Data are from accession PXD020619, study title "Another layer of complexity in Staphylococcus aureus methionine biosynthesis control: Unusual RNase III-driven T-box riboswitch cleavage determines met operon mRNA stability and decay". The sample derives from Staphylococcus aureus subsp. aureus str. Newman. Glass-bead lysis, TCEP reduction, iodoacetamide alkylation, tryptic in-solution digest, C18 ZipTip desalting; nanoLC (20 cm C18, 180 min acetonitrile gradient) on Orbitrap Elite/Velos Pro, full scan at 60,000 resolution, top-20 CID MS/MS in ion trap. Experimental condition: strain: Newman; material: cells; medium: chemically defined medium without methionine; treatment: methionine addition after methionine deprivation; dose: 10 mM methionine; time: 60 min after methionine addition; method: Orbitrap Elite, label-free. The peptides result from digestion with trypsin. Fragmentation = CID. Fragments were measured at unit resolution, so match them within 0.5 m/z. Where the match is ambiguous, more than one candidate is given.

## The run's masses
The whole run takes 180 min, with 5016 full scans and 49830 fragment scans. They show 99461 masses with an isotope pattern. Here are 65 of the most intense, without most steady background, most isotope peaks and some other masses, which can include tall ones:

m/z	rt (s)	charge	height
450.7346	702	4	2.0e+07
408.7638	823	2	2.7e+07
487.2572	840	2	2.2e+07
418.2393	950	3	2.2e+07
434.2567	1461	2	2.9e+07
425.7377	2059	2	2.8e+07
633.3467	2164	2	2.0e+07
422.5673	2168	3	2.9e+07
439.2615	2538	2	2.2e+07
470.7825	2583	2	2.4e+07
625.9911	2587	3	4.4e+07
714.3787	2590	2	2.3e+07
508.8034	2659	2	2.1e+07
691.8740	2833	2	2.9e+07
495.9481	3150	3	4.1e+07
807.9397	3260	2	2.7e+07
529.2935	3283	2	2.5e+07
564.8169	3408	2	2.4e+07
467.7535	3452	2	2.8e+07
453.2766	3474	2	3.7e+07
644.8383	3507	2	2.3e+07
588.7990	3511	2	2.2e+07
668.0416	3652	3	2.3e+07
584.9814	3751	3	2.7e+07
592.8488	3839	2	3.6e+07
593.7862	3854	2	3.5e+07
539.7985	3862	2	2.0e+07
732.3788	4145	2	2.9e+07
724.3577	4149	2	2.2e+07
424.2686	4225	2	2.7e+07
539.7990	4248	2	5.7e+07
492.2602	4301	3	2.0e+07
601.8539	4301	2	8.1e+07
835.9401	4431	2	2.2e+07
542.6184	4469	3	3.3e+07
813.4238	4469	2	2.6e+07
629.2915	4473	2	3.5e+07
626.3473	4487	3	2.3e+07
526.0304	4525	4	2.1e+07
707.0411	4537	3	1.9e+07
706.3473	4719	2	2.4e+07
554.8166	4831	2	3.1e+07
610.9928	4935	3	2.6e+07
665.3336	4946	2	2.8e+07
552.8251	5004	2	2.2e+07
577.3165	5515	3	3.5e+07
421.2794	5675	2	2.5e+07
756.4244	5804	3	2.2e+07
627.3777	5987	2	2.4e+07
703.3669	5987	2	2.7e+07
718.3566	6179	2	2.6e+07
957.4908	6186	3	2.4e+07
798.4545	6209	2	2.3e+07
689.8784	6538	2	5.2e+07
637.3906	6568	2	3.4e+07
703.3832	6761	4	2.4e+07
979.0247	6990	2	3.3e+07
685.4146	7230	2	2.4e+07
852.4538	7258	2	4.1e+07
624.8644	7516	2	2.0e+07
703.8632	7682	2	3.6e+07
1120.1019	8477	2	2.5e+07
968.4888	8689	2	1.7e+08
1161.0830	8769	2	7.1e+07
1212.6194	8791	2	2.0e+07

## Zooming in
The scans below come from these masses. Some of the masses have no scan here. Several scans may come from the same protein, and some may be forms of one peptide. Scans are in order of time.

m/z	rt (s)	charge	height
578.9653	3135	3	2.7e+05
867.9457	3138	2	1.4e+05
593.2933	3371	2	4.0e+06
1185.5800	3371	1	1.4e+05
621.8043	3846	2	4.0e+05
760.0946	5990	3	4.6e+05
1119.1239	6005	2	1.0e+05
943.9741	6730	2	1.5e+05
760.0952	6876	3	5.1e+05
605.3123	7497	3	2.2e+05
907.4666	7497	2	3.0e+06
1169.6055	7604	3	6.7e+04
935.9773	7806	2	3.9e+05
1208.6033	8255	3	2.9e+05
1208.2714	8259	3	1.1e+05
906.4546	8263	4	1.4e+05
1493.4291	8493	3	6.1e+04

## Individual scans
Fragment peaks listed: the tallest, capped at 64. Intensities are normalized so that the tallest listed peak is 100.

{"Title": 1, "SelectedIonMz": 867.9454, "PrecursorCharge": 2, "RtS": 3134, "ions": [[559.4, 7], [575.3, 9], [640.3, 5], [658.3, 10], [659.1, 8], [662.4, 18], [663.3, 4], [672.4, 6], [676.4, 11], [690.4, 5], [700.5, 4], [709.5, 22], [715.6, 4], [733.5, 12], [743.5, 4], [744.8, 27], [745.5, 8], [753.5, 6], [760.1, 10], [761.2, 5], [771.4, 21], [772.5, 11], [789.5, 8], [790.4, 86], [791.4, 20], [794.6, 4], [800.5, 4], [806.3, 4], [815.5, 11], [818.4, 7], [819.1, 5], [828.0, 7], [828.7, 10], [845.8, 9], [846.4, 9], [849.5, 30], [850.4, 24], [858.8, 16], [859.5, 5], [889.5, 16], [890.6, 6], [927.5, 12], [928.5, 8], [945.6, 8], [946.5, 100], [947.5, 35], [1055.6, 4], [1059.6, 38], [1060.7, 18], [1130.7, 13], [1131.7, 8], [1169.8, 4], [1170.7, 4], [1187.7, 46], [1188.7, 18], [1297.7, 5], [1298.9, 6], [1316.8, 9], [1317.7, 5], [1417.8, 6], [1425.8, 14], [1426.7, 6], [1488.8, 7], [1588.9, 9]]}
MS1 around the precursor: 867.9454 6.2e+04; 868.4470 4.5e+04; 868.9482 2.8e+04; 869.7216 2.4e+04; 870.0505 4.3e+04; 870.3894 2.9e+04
Call: VFATEGALGVGASHQYK (0.99)
Fragment matches: 575.3 y4 | 662.4 y5 | 733.5 y6 | 790.4 y7 | 889.5 y8 | 946.5 y9 | 1059.6 y10 | 1130.7 y11 | 1187.7 y12 | 1316.8 y13 | 1417.8 y14 | 709.5 y14++ | 1488.8 y15 | 676.4 b7 | 789.5 b8 | 846.4 b9 | 945.6 b10 | 1297.7 b14 | 1425.8 b15 | 1588.9 b16 | 927.5 b10-H2O | 1055.6 b12-H2O | 858.8 parent-H2O++ | 663.3 y5 M+1 | 791.4 y7 M+1 | 890.6 y8 M+1 | 947.5 y9 M+1 | 1060.7 y10 M+1 | 1131.7 y11 M+1 | 1188.7 y12 M+1 | 1317.7 y13 M+1 | 1426.7 b15 M+1

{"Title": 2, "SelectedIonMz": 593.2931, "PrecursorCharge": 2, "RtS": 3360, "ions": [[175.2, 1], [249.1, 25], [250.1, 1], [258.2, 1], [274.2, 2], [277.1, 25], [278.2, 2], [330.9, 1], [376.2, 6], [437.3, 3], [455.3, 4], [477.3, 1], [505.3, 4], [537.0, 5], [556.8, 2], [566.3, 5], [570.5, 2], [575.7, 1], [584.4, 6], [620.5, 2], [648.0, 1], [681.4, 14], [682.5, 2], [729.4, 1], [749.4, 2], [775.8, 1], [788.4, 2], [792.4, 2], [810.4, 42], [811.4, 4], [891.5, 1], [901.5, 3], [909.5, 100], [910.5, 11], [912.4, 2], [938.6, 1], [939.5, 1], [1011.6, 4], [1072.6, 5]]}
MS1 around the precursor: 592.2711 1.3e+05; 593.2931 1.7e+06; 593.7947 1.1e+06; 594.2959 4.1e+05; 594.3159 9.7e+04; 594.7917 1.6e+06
Call: IYVEDEYVR (0.99)
Fragment matches: 175.2 y1 | 274.2 y2 | 437.3 y3 | 566.3 y4 | 681.4 y5 | 810.4 y6 | 909.5 y7 | 455.3 y7++ | 1072.6 y8 | 537.0 y8++ | 277.1 b2 | 376.2 b3 | 505.3 b4 | 912.4 b7 | 1011.6 b8 | 792.4 y6-H2O | 249.1 a2 | 584.4 parent-H2O++ | 682.5 y5 M+1 | 811.4 y6 M+1 | 910.5 y7 M+1

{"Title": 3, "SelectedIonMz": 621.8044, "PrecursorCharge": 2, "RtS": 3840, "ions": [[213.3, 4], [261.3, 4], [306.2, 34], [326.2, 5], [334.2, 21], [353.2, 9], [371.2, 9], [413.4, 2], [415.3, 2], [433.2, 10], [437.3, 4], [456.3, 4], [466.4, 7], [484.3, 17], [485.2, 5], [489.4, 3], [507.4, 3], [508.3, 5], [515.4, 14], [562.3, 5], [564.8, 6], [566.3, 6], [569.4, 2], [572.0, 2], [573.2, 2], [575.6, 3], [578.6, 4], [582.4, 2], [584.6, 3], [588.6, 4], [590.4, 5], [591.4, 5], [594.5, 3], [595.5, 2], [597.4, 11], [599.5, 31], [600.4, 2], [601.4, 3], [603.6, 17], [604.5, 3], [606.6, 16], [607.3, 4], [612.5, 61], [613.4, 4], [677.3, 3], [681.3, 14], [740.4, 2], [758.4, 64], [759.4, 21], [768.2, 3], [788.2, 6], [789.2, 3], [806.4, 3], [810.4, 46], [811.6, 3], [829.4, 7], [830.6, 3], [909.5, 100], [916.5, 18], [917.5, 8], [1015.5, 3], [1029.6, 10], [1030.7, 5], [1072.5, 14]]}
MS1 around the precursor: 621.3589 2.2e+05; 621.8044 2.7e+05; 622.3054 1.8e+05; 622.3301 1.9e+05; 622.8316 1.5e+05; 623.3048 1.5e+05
Compared with scan 2, the neutral mass is about 57.02 Da heavier. The peaks in common include scan 2's y3, y4, y5, y6, y7 and y8. Moved by the same mass: scan 2's b2 to 334.2, b3 to 433.2, b4 to 562.3.
Call: (cam)-IYVEDEYVR (0.60)
Fragment matches: 437.3 y3 | 566.3 y4 | 681.3 y5 | 810.4 y6 | 909.5 y7 | 1072.5 y8 | 334.2 b2 | 433.2 b3 | 562.3 b4 | 677.3 b5 | 806.4 b6 | 415.3 b3-H2O | 306.2 a2 | 612.5 parent-H2O++ | 811.6 y6 M+1

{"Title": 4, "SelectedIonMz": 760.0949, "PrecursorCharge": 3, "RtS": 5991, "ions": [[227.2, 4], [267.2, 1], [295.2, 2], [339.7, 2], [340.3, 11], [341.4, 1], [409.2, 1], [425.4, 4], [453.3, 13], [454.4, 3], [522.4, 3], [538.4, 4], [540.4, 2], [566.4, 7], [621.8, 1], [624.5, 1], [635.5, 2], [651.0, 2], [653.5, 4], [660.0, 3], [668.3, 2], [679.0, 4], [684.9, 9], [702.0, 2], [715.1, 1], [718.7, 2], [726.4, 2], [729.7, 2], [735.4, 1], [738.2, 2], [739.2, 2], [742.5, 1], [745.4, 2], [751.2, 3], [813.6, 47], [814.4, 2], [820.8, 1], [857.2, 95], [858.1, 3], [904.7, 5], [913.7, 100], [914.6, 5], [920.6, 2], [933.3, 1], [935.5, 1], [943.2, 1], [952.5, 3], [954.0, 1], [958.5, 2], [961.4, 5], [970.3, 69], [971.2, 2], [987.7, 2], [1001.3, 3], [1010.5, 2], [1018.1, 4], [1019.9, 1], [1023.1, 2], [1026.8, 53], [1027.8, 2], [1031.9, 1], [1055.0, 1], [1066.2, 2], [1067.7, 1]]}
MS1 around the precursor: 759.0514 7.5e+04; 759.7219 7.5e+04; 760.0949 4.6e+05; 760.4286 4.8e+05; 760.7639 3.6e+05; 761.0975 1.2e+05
Call: LLIILSPSGAYYGGETLK(cam)PTK (0.30); else LLIILSPSGAYYGGE(cam)TLKPTK (0.05)
Too few site-determining ions to place the modification firmly.
Fragment matches (top candidate): 813.6 y15++ | 857.2 y16++ | 913.7 y17++ | 970.3 y18++ | 1026.8 y19++ | 227.2 b2 | 340.3 b3 | 453.3 b4 | 566.4 b5 | 653.5 b6 | 726.4 y6-H2O | 425.4 a4 | 454.4 b4 M+1

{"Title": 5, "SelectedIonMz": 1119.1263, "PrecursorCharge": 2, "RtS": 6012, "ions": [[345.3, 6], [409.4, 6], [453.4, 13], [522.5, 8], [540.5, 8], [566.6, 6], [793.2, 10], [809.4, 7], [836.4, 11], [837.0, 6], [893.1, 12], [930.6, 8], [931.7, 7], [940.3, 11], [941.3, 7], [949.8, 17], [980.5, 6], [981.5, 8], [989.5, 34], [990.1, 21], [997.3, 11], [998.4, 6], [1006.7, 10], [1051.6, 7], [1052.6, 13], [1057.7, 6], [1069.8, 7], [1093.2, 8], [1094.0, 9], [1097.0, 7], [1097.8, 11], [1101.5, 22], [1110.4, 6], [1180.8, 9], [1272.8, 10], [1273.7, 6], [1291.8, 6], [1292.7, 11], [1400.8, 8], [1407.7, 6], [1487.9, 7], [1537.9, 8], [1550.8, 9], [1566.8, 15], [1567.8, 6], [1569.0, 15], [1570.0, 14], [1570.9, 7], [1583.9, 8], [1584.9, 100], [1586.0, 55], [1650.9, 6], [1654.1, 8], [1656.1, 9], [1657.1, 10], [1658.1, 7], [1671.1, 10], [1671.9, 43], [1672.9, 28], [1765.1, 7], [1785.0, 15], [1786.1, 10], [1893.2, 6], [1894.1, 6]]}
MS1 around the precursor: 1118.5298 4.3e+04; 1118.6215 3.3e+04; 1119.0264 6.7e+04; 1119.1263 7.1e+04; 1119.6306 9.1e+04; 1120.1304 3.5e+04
Call: not identified

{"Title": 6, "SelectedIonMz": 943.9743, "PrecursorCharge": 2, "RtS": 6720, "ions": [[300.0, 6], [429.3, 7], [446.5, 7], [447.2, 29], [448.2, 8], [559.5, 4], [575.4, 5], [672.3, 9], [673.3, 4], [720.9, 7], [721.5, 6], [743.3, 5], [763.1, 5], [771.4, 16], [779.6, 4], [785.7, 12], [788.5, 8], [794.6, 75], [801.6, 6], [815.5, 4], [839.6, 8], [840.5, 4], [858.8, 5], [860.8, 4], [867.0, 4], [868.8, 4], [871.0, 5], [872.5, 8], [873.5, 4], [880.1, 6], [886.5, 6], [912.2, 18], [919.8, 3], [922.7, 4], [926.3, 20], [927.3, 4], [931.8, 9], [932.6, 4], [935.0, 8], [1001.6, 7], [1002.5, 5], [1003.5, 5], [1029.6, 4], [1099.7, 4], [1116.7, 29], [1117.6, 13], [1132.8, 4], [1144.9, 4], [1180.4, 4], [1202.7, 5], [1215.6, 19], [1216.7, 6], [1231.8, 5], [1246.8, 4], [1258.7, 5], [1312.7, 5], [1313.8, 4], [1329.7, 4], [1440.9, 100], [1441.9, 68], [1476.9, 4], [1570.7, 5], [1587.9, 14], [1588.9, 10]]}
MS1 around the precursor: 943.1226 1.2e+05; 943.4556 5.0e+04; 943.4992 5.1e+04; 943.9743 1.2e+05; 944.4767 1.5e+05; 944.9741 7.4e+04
Call: (cam)-LEM(ox)PQVDEAELLEGLK (0.85)
Fragment matches: 446.5 y4 | 559.5 y5 | 801.6 y7 | 872.5 y8 | 1001.6 y9 | 1116.7 y10 | 1440.9 y13 | 1587.9 y14 | 794.6 y14++ | 447.2 b3 | 672.3 b5 | 771.4 b6 | 886.5 b7 | 1099.7 y10-NH3 | 785.7 y14-H2O++ | 743.3 a6 | 1215.6 b10 or y11 | 935.0 parent-H2O++ | 448.2 b3 M+1 | 673.3 b5 M+1 | 873.5 y8 M+1 | 1002.5 y9 M+1 | 1117.6 y10 M+1 | 1441.9 y13 M+1 | 1588.9 y14 M+1

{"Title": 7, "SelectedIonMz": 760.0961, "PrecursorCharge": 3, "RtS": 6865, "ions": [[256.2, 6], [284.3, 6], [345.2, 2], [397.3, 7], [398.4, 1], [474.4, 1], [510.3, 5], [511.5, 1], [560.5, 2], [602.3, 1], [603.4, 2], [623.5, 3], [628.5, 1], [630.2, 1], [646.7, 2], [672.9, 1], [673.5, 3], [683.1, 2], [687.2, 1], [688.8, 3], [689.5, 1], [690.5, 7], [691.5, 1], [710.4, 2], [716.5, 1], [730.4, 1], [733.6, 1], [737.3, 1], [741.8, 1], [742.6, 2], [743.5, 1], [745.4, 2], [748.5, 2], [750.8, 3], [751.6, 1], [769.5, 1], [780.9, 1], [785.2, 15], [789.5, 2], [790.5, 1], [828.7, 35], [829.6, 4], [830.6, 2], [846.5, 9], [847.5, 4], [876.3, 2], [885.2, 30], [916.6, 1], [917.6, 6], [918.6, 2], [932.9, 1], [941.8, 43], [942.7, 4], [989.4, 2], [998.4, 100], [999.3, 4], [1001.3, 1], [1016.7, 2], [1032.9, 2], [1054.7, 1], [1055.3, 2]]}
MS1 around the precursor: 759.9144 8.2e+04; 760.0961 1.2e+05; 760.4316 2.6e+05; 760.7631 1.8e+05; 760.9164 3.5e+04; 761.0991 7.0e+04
Call: (cam)-LLIILSPSGAYYGGETLKPTK (0.35)
Fragment matches: 785.2 y15++ | 828.7 y16++ | 885.2 y17++ | 941.8 y18++ | 998.4 y19++ | 284.3 b2 | 397.3 b3 | 510.3 b4 | 623.5 b5 | 846.5 b16++ | 789.5 b7-H2O | 256.2 a2 | 398.4 b3 M+1 | 790.5 b7-H2O M+1

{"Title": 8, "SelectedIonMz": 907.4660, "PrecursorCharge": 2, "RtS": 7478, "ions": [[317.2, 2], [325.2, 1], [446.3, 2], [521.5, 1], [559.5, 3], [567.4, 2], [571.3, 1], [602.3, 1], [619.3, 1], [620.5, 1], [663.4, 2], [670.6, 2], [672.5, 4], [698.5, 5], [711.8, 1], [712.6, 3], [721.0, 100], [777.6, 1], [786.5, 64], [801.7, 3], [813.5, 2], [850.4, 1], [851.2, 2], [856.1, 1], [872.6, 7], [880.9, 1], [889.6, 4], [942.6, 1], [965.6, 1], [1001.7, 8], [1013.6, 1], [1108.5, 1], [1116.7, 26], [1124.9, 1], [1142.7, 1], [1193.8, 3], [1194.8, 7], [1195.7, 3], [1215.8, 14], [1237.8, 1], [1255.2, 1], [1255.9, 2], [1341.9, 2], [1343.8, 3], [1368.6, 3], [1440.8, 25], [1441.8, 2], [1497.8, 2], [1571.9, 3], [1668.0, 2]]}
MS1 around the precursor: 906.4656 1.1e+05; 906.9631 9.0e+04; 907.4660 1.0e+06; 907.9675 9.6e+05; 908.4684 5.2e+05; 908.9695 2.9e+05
Compared with scan 6, the neutral mass is about 73.02 Da lighter. The peaks in common include that scan's y4, y5, y7, y8, y9, y10 and y13. Shifted by that mass: scan 6's b6 to 698.5, b7 to 813.5.
Call: LEMPQVDEAELLEGLK (0.99)
Fragment matches: 317.2 y3 | 446.3 y4 | 559.5 y5 | 672.5 y6 | 801.7 y7 | 872.6 y8 | 1001.7 y9 | 1116.7 y10 | 1215.8 y11 | 1343.8 y12 | 1440.8 y13 | 721.0 y13++ | 1571.9 y14 | 786.5 y14++ | 698.5 b6 | 813.5 b7 | 1013.6 b9 | 1368.6 b12 | 1497.8 b13 | 1668.0 b15 | 1441.8 y13 M+1

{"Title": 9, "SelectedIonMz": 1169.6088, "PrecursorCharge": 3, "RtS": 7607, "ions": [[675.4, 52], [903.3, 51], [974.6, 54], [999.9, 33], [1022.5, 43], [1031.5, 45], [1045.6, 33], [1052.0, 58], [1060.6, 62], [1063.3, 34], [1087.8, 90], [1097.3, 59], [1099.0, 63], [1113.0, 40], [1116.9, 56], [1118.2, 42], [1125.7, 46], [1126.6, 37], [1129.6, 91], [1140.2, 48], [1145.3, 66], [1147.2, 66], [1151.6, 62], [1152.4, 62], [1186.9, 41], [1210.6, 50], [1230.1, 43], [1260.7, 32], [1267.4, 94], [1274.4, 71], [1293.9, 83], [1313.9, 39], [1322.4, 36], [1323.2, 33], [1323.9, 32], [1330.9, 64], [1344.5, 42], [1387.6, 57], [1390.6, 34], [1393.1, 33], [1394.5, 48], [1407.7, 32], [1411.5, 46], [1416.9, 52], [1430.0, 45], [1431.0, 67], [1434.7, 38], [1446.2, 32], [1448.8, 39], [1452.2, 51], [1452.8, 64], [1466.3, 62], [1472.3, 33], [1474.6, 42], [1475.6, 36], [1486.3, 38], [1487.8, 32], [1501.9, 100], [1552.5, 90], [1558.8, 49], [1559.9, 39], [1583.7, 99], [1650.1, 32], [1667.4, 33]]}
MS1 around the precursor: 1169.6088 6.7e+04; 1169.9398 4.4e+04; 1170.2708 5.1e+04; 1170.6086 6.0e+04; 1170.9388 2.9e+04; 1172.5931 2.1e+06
Call: VAGNYAASLLAQTNANK(cam)LGYDQVLWLDGVEQK (0.55); else VAGNYAASLLAQTNANKLGYD(cam)QVLWLDGVEQK (0.15)
Too few site-determining ions to place the modification firmly.
Fragment matches (top candidate): 675.4 y6 | 974.6 y8 | 1087.8 y9 | 1186.9 y10 | 1430.0 y12 | 1650.1 y14 | 1274.4 y22++ | 1330.9 y23++ | 1387.6 y24++ | 1431.0 y25++ | 1466.3 y26++ | 1501.9 y27++ | 1583.7 y28++ | 1260.7 b13 | 1097.3 b21++ | 1267.4 b24++ | 1416.9 b26++ | 1474.6 b27++ | 1552.5 b29++

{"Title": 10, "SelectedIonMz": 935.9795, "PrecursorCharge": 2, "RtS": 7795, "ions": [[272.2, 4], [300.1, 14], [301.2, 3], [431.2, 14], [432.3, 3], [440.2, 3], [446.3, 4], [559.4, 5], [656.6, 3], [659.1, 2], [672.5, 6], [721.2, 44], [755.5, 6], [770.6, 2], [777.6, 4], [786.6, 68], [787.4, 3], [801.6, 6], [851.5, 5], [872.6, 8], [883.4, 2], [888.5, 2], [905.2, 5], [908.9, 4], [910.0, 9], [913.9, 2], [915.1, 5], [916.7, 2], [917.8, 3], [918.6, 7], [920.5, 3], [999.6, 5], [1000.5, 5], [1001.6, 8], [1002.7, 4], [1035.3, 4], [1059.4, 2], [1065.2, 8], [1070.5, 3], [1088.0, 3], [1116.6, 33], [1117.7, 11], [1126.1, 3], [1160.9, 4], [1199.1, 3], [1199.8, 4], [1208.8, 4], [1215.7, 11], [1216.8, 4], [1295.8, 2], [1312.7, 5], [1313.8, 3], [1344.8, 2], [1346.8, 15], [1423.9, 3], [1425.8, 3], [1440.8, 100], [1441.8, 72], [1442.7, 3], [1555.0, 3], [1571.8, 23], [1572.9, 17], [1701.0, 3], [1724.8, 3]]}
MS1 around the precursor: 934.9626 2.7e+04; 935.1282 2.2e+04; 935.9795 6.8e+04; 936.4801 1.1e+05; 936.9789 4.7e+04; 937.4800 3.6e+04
Against scan 8, this peptide measures about 57.03 Da heavier. Recurring here: scan 8's y8, y9, y10, y11, y13, y13++, y14 and y14++. Shifted by that mass: that scan's b6 to 755.5, b9 to 1070.5, b12 to 1425.8, b15 to 1724.8.
Call: (cam)-LEMPQVDEAELLEGLK (0.85)
Fragment matches: 446.3 y4 | 559.4 y5 | 672.5 y6 | 801.6 y7 | 872.6 y8 | 1001.6 y9 | 1116.6 y10 | 1215.7 y11 | 1440.8 y13 | 721.2 y13++ | 1571.8 y14 | 786.6 y14++ | 1701.0 y15 | 300.1 b2 | 431.2 b3 | 755.5 b6 | 999.6 b8 | 1070.5 b9 | 1312.7 b11 | 1425.8 b12 | 1724.8 b15 | 1423.9 y13-NH3 | 1295.8 b11-NH3 | 272.2 a2 | 432.3 b3 M+1 | 1002.7 y9 M+1 | 1117.7 y10 M+1 | 1216.8 y11 M+1 | 1313.8 b11 M+1 | 1441.8 y13 M+1 | 1572.9 y14 M+1

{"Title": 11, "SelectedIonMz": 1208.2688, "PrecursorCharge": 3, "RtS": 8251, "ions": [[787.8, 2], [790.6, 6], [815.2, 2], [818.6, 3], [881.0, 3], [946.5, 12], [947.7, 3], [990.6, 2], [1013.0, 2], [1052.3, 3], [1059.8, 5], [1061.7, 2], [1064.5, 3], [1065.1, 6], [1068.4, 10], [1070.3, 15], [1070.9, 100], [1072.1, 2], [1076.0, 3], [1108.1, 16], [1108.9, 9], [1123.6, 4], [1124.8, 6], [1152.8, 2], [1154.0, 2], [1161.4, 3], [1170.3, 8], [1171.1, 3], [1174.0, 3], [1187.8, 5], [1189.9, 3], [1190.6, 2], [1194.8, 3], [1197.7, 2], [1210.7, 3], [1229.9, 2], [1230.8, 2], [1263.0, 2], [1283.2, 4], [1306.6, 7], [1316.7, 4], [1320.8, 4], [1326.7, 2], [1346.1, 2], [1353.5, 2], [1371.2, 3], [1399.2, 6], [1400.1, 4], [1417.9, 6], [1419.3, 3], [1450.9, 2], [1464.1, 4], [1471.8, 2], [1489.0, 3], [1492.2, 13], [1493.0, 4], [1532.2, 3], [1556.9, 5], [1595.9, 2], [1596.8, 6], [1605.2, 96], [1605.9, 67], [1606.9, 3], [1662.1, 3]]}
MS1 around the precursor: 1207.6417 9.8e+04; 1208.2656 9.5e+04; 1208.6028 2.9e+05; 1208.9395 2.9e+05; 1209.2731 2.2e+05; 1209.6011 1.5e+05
Against scan 1, the neutral mass is about 1887.91 Da heavier. Recurring here: scan 1's y7, y9, y12, y13 and y14.
Call: DWIPEGEGQSLYIRPFVFATEGALGVGASHQYK (0.90)
Fragment matches: 790.6 y7 | 946.5 y9 | 1187.8 y12 | 1316.7 y13 | 1417.9 y14 | 818.6 y16++ | 1124.8 y21++ | 1263.0 y23++ | 1492.2 y28++ | 1605.2 y30++ | 1070.3 y30+++ | 1108.1 y31+++ | 1068.4 y20++ or b18++ | 947.7 y9 M+1

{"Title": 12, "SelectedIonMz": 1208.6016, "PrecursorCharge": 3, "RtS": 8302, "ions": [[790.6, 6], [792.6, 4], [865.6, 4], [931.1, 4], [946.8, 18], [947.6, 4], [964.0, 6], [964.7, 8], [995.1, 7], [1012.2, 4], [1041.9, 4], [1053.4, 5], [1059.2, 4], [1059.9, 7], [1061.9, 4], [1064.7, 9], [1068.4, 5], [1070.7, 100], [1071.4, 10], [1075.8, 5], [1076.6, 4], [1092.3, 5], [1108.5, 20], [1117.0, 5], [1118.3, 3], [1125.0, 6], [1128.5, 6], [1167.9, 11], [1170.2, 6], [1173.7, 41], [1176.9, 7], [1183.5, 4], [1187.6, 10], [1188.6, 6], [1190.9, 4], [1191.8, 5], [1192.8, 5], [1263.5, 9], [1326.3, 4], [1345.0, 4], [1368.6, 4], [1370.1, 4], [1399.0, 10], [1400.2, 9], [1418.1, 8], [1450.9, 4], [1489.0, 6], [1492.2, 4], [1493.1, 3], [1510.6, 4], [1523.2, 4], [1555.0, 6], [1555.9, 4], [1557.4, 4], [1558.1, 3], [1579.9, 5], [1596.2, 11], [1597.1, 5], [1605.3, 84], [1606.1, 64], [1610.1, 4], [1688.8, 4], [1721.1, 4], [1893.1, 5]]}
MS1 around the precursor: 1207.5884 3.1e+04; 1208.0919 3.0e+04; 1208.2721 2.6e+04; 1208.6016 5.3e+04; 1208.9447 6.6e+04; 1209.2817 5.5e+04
Call: DWIPEGEGQ(deam)SLYIRPFVFATEGALGVGASHQYK (0.20); else DWIPEGEGQSLYIRPFVFATEGALGVGASHQYK picked at isotope +1 (0.05)
Fragment matches (top candidate): 790.6 y7 | 946.8 y9 | 1187.6 y12 | 1489.0 y15 | 1068.4 y20++ | 1125.0 y21++ | 1605.3 y30++ | 1070.7 y30+++ | 1108.5 y31+++ | 1368.6 b25++ | 947.6 y9 M+1 | 1188.6 y12 M+1

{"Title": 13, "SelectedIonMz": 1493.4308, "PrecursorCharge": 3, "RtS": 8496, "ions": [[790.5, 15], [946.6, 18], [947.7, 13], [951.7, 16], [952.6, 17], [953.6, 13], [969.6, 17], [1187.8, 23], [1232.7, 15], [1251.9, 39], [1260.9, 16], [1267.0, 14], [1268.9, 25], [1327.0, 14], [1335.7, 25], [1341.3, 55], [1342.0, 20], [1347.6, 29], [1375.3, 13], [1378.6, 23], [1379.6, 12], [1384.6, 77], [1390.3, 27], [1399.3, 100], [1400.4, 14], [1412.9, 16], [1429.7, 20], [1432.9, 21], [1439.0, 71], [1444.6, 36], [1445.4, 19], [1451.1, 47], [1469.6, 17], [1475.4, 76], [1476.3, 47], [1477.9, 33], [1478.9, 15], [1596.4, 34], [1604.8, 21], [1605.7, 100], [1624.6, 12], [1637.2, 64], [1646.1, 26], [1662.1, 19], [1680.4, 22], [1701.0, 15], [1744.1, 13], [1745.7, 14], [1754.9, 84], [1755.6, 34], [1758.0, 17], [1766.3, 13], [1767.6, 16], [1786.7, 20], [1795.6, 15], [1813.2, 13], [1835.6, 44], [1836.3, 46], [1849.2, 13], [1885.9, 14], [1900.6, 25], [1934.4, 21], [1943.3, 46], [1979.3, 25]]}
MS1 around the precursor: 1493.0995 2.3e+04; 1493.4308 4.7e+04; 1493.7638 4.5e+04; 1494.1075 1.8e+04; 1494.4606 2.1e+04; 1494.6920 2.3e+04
Call: QLVDIERDWIPEGEGQSLYIRPFVFATEGALGVGASHQYK picked at isotope +2 (0.20); else QLVDLERDWIPEGEGQSLYIRPFVFATEGALGVGASHQYK picked at isotope +2 (0.20); else QLVDIERDWIPEGEGQ(deam)SLYIRPFVFATEGALGVGASHQYK picked at isotope +1 (0.15)
Fragment matches (top candidate): 790.5 y7 | 946.6 y9 | 1187.8 y12 | 1604.8 y30++ | 1754.9 y32++ | 1341.3 y36+++ | 969.6 b8 | 1268.9 b10 | 1766.3 b31++ | 947.7 y9 M+1

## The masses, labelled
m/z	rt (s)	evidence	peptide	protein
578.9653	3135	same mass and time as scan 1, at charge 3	VFATEGALGVGASHQYK	ilvE
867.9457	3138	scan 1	VFATEGALGVGASHQYK	ilvE
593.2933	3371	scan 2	IYVEDEYVR	ilvE
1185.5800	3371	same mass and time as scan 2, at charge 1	IYVEDEYVR	ilvE
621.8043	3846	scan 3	(cam)-IYVEDEYVR (uncertain)	ilvE, if the peptide is right
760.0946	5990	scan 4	LLIILSPSGAYYGGETLK(cam)PTK (only a guess)	ilvE, if the peptide is right
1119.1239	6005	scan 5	not assigned	-
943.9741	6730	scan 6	(cam)-LEM(ox)PQVDEAELLEGLK	ilvE
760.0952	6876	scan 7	(cam)-LLIILSPSGAYYGGETLKPTK (only a guess)	ilvE, if the peptide is right
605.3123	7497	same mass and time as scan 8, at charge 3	LEMPQVDEAELLEGLK	ilvE
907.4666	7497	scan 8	LEMPQVDEAELLEGLK	ilvE
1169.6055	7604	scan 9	VAGNYAASLLAQTNANK(cam)LGYDQVLWLDGVEQK (uncertain)	ilvE, if the peptide is right
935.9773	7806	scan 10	(cam)-LEMPQVDEAELLEGLK	ilvE
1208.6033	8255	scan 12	DWIPEGEGQ(deam)SLYIRPFVFATEGALGVGASHQYK (only a guess)	ilvE, if the peptide is right
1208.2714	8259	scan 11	DWIPEGEGQSLYIRPFVFATEGALGVGASHQYK	ilvE
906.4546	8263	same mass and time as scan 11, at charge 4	DWIPEGEGQSLYIRPFVFATEGALGVGASHQYK	ilvE
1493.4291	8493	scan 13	QLVDIERDWIPEGEGQSLYIRPFVFATEGALGVGASHQYK picked at isotope +2 (only a guess)	ilvE, if the peptide is right

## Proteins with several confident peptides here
- Scans 1, 2, 6, 8, 10 and 11: 4 peptides of Probable branched-chain-amino-acid aminotransferase (ilvE, P63512). These scans cover residues 101-116, 124-156 and 178-186 of its 358 residues. Scans 3, 4, 7, 9, 12 and 13 may belong here too.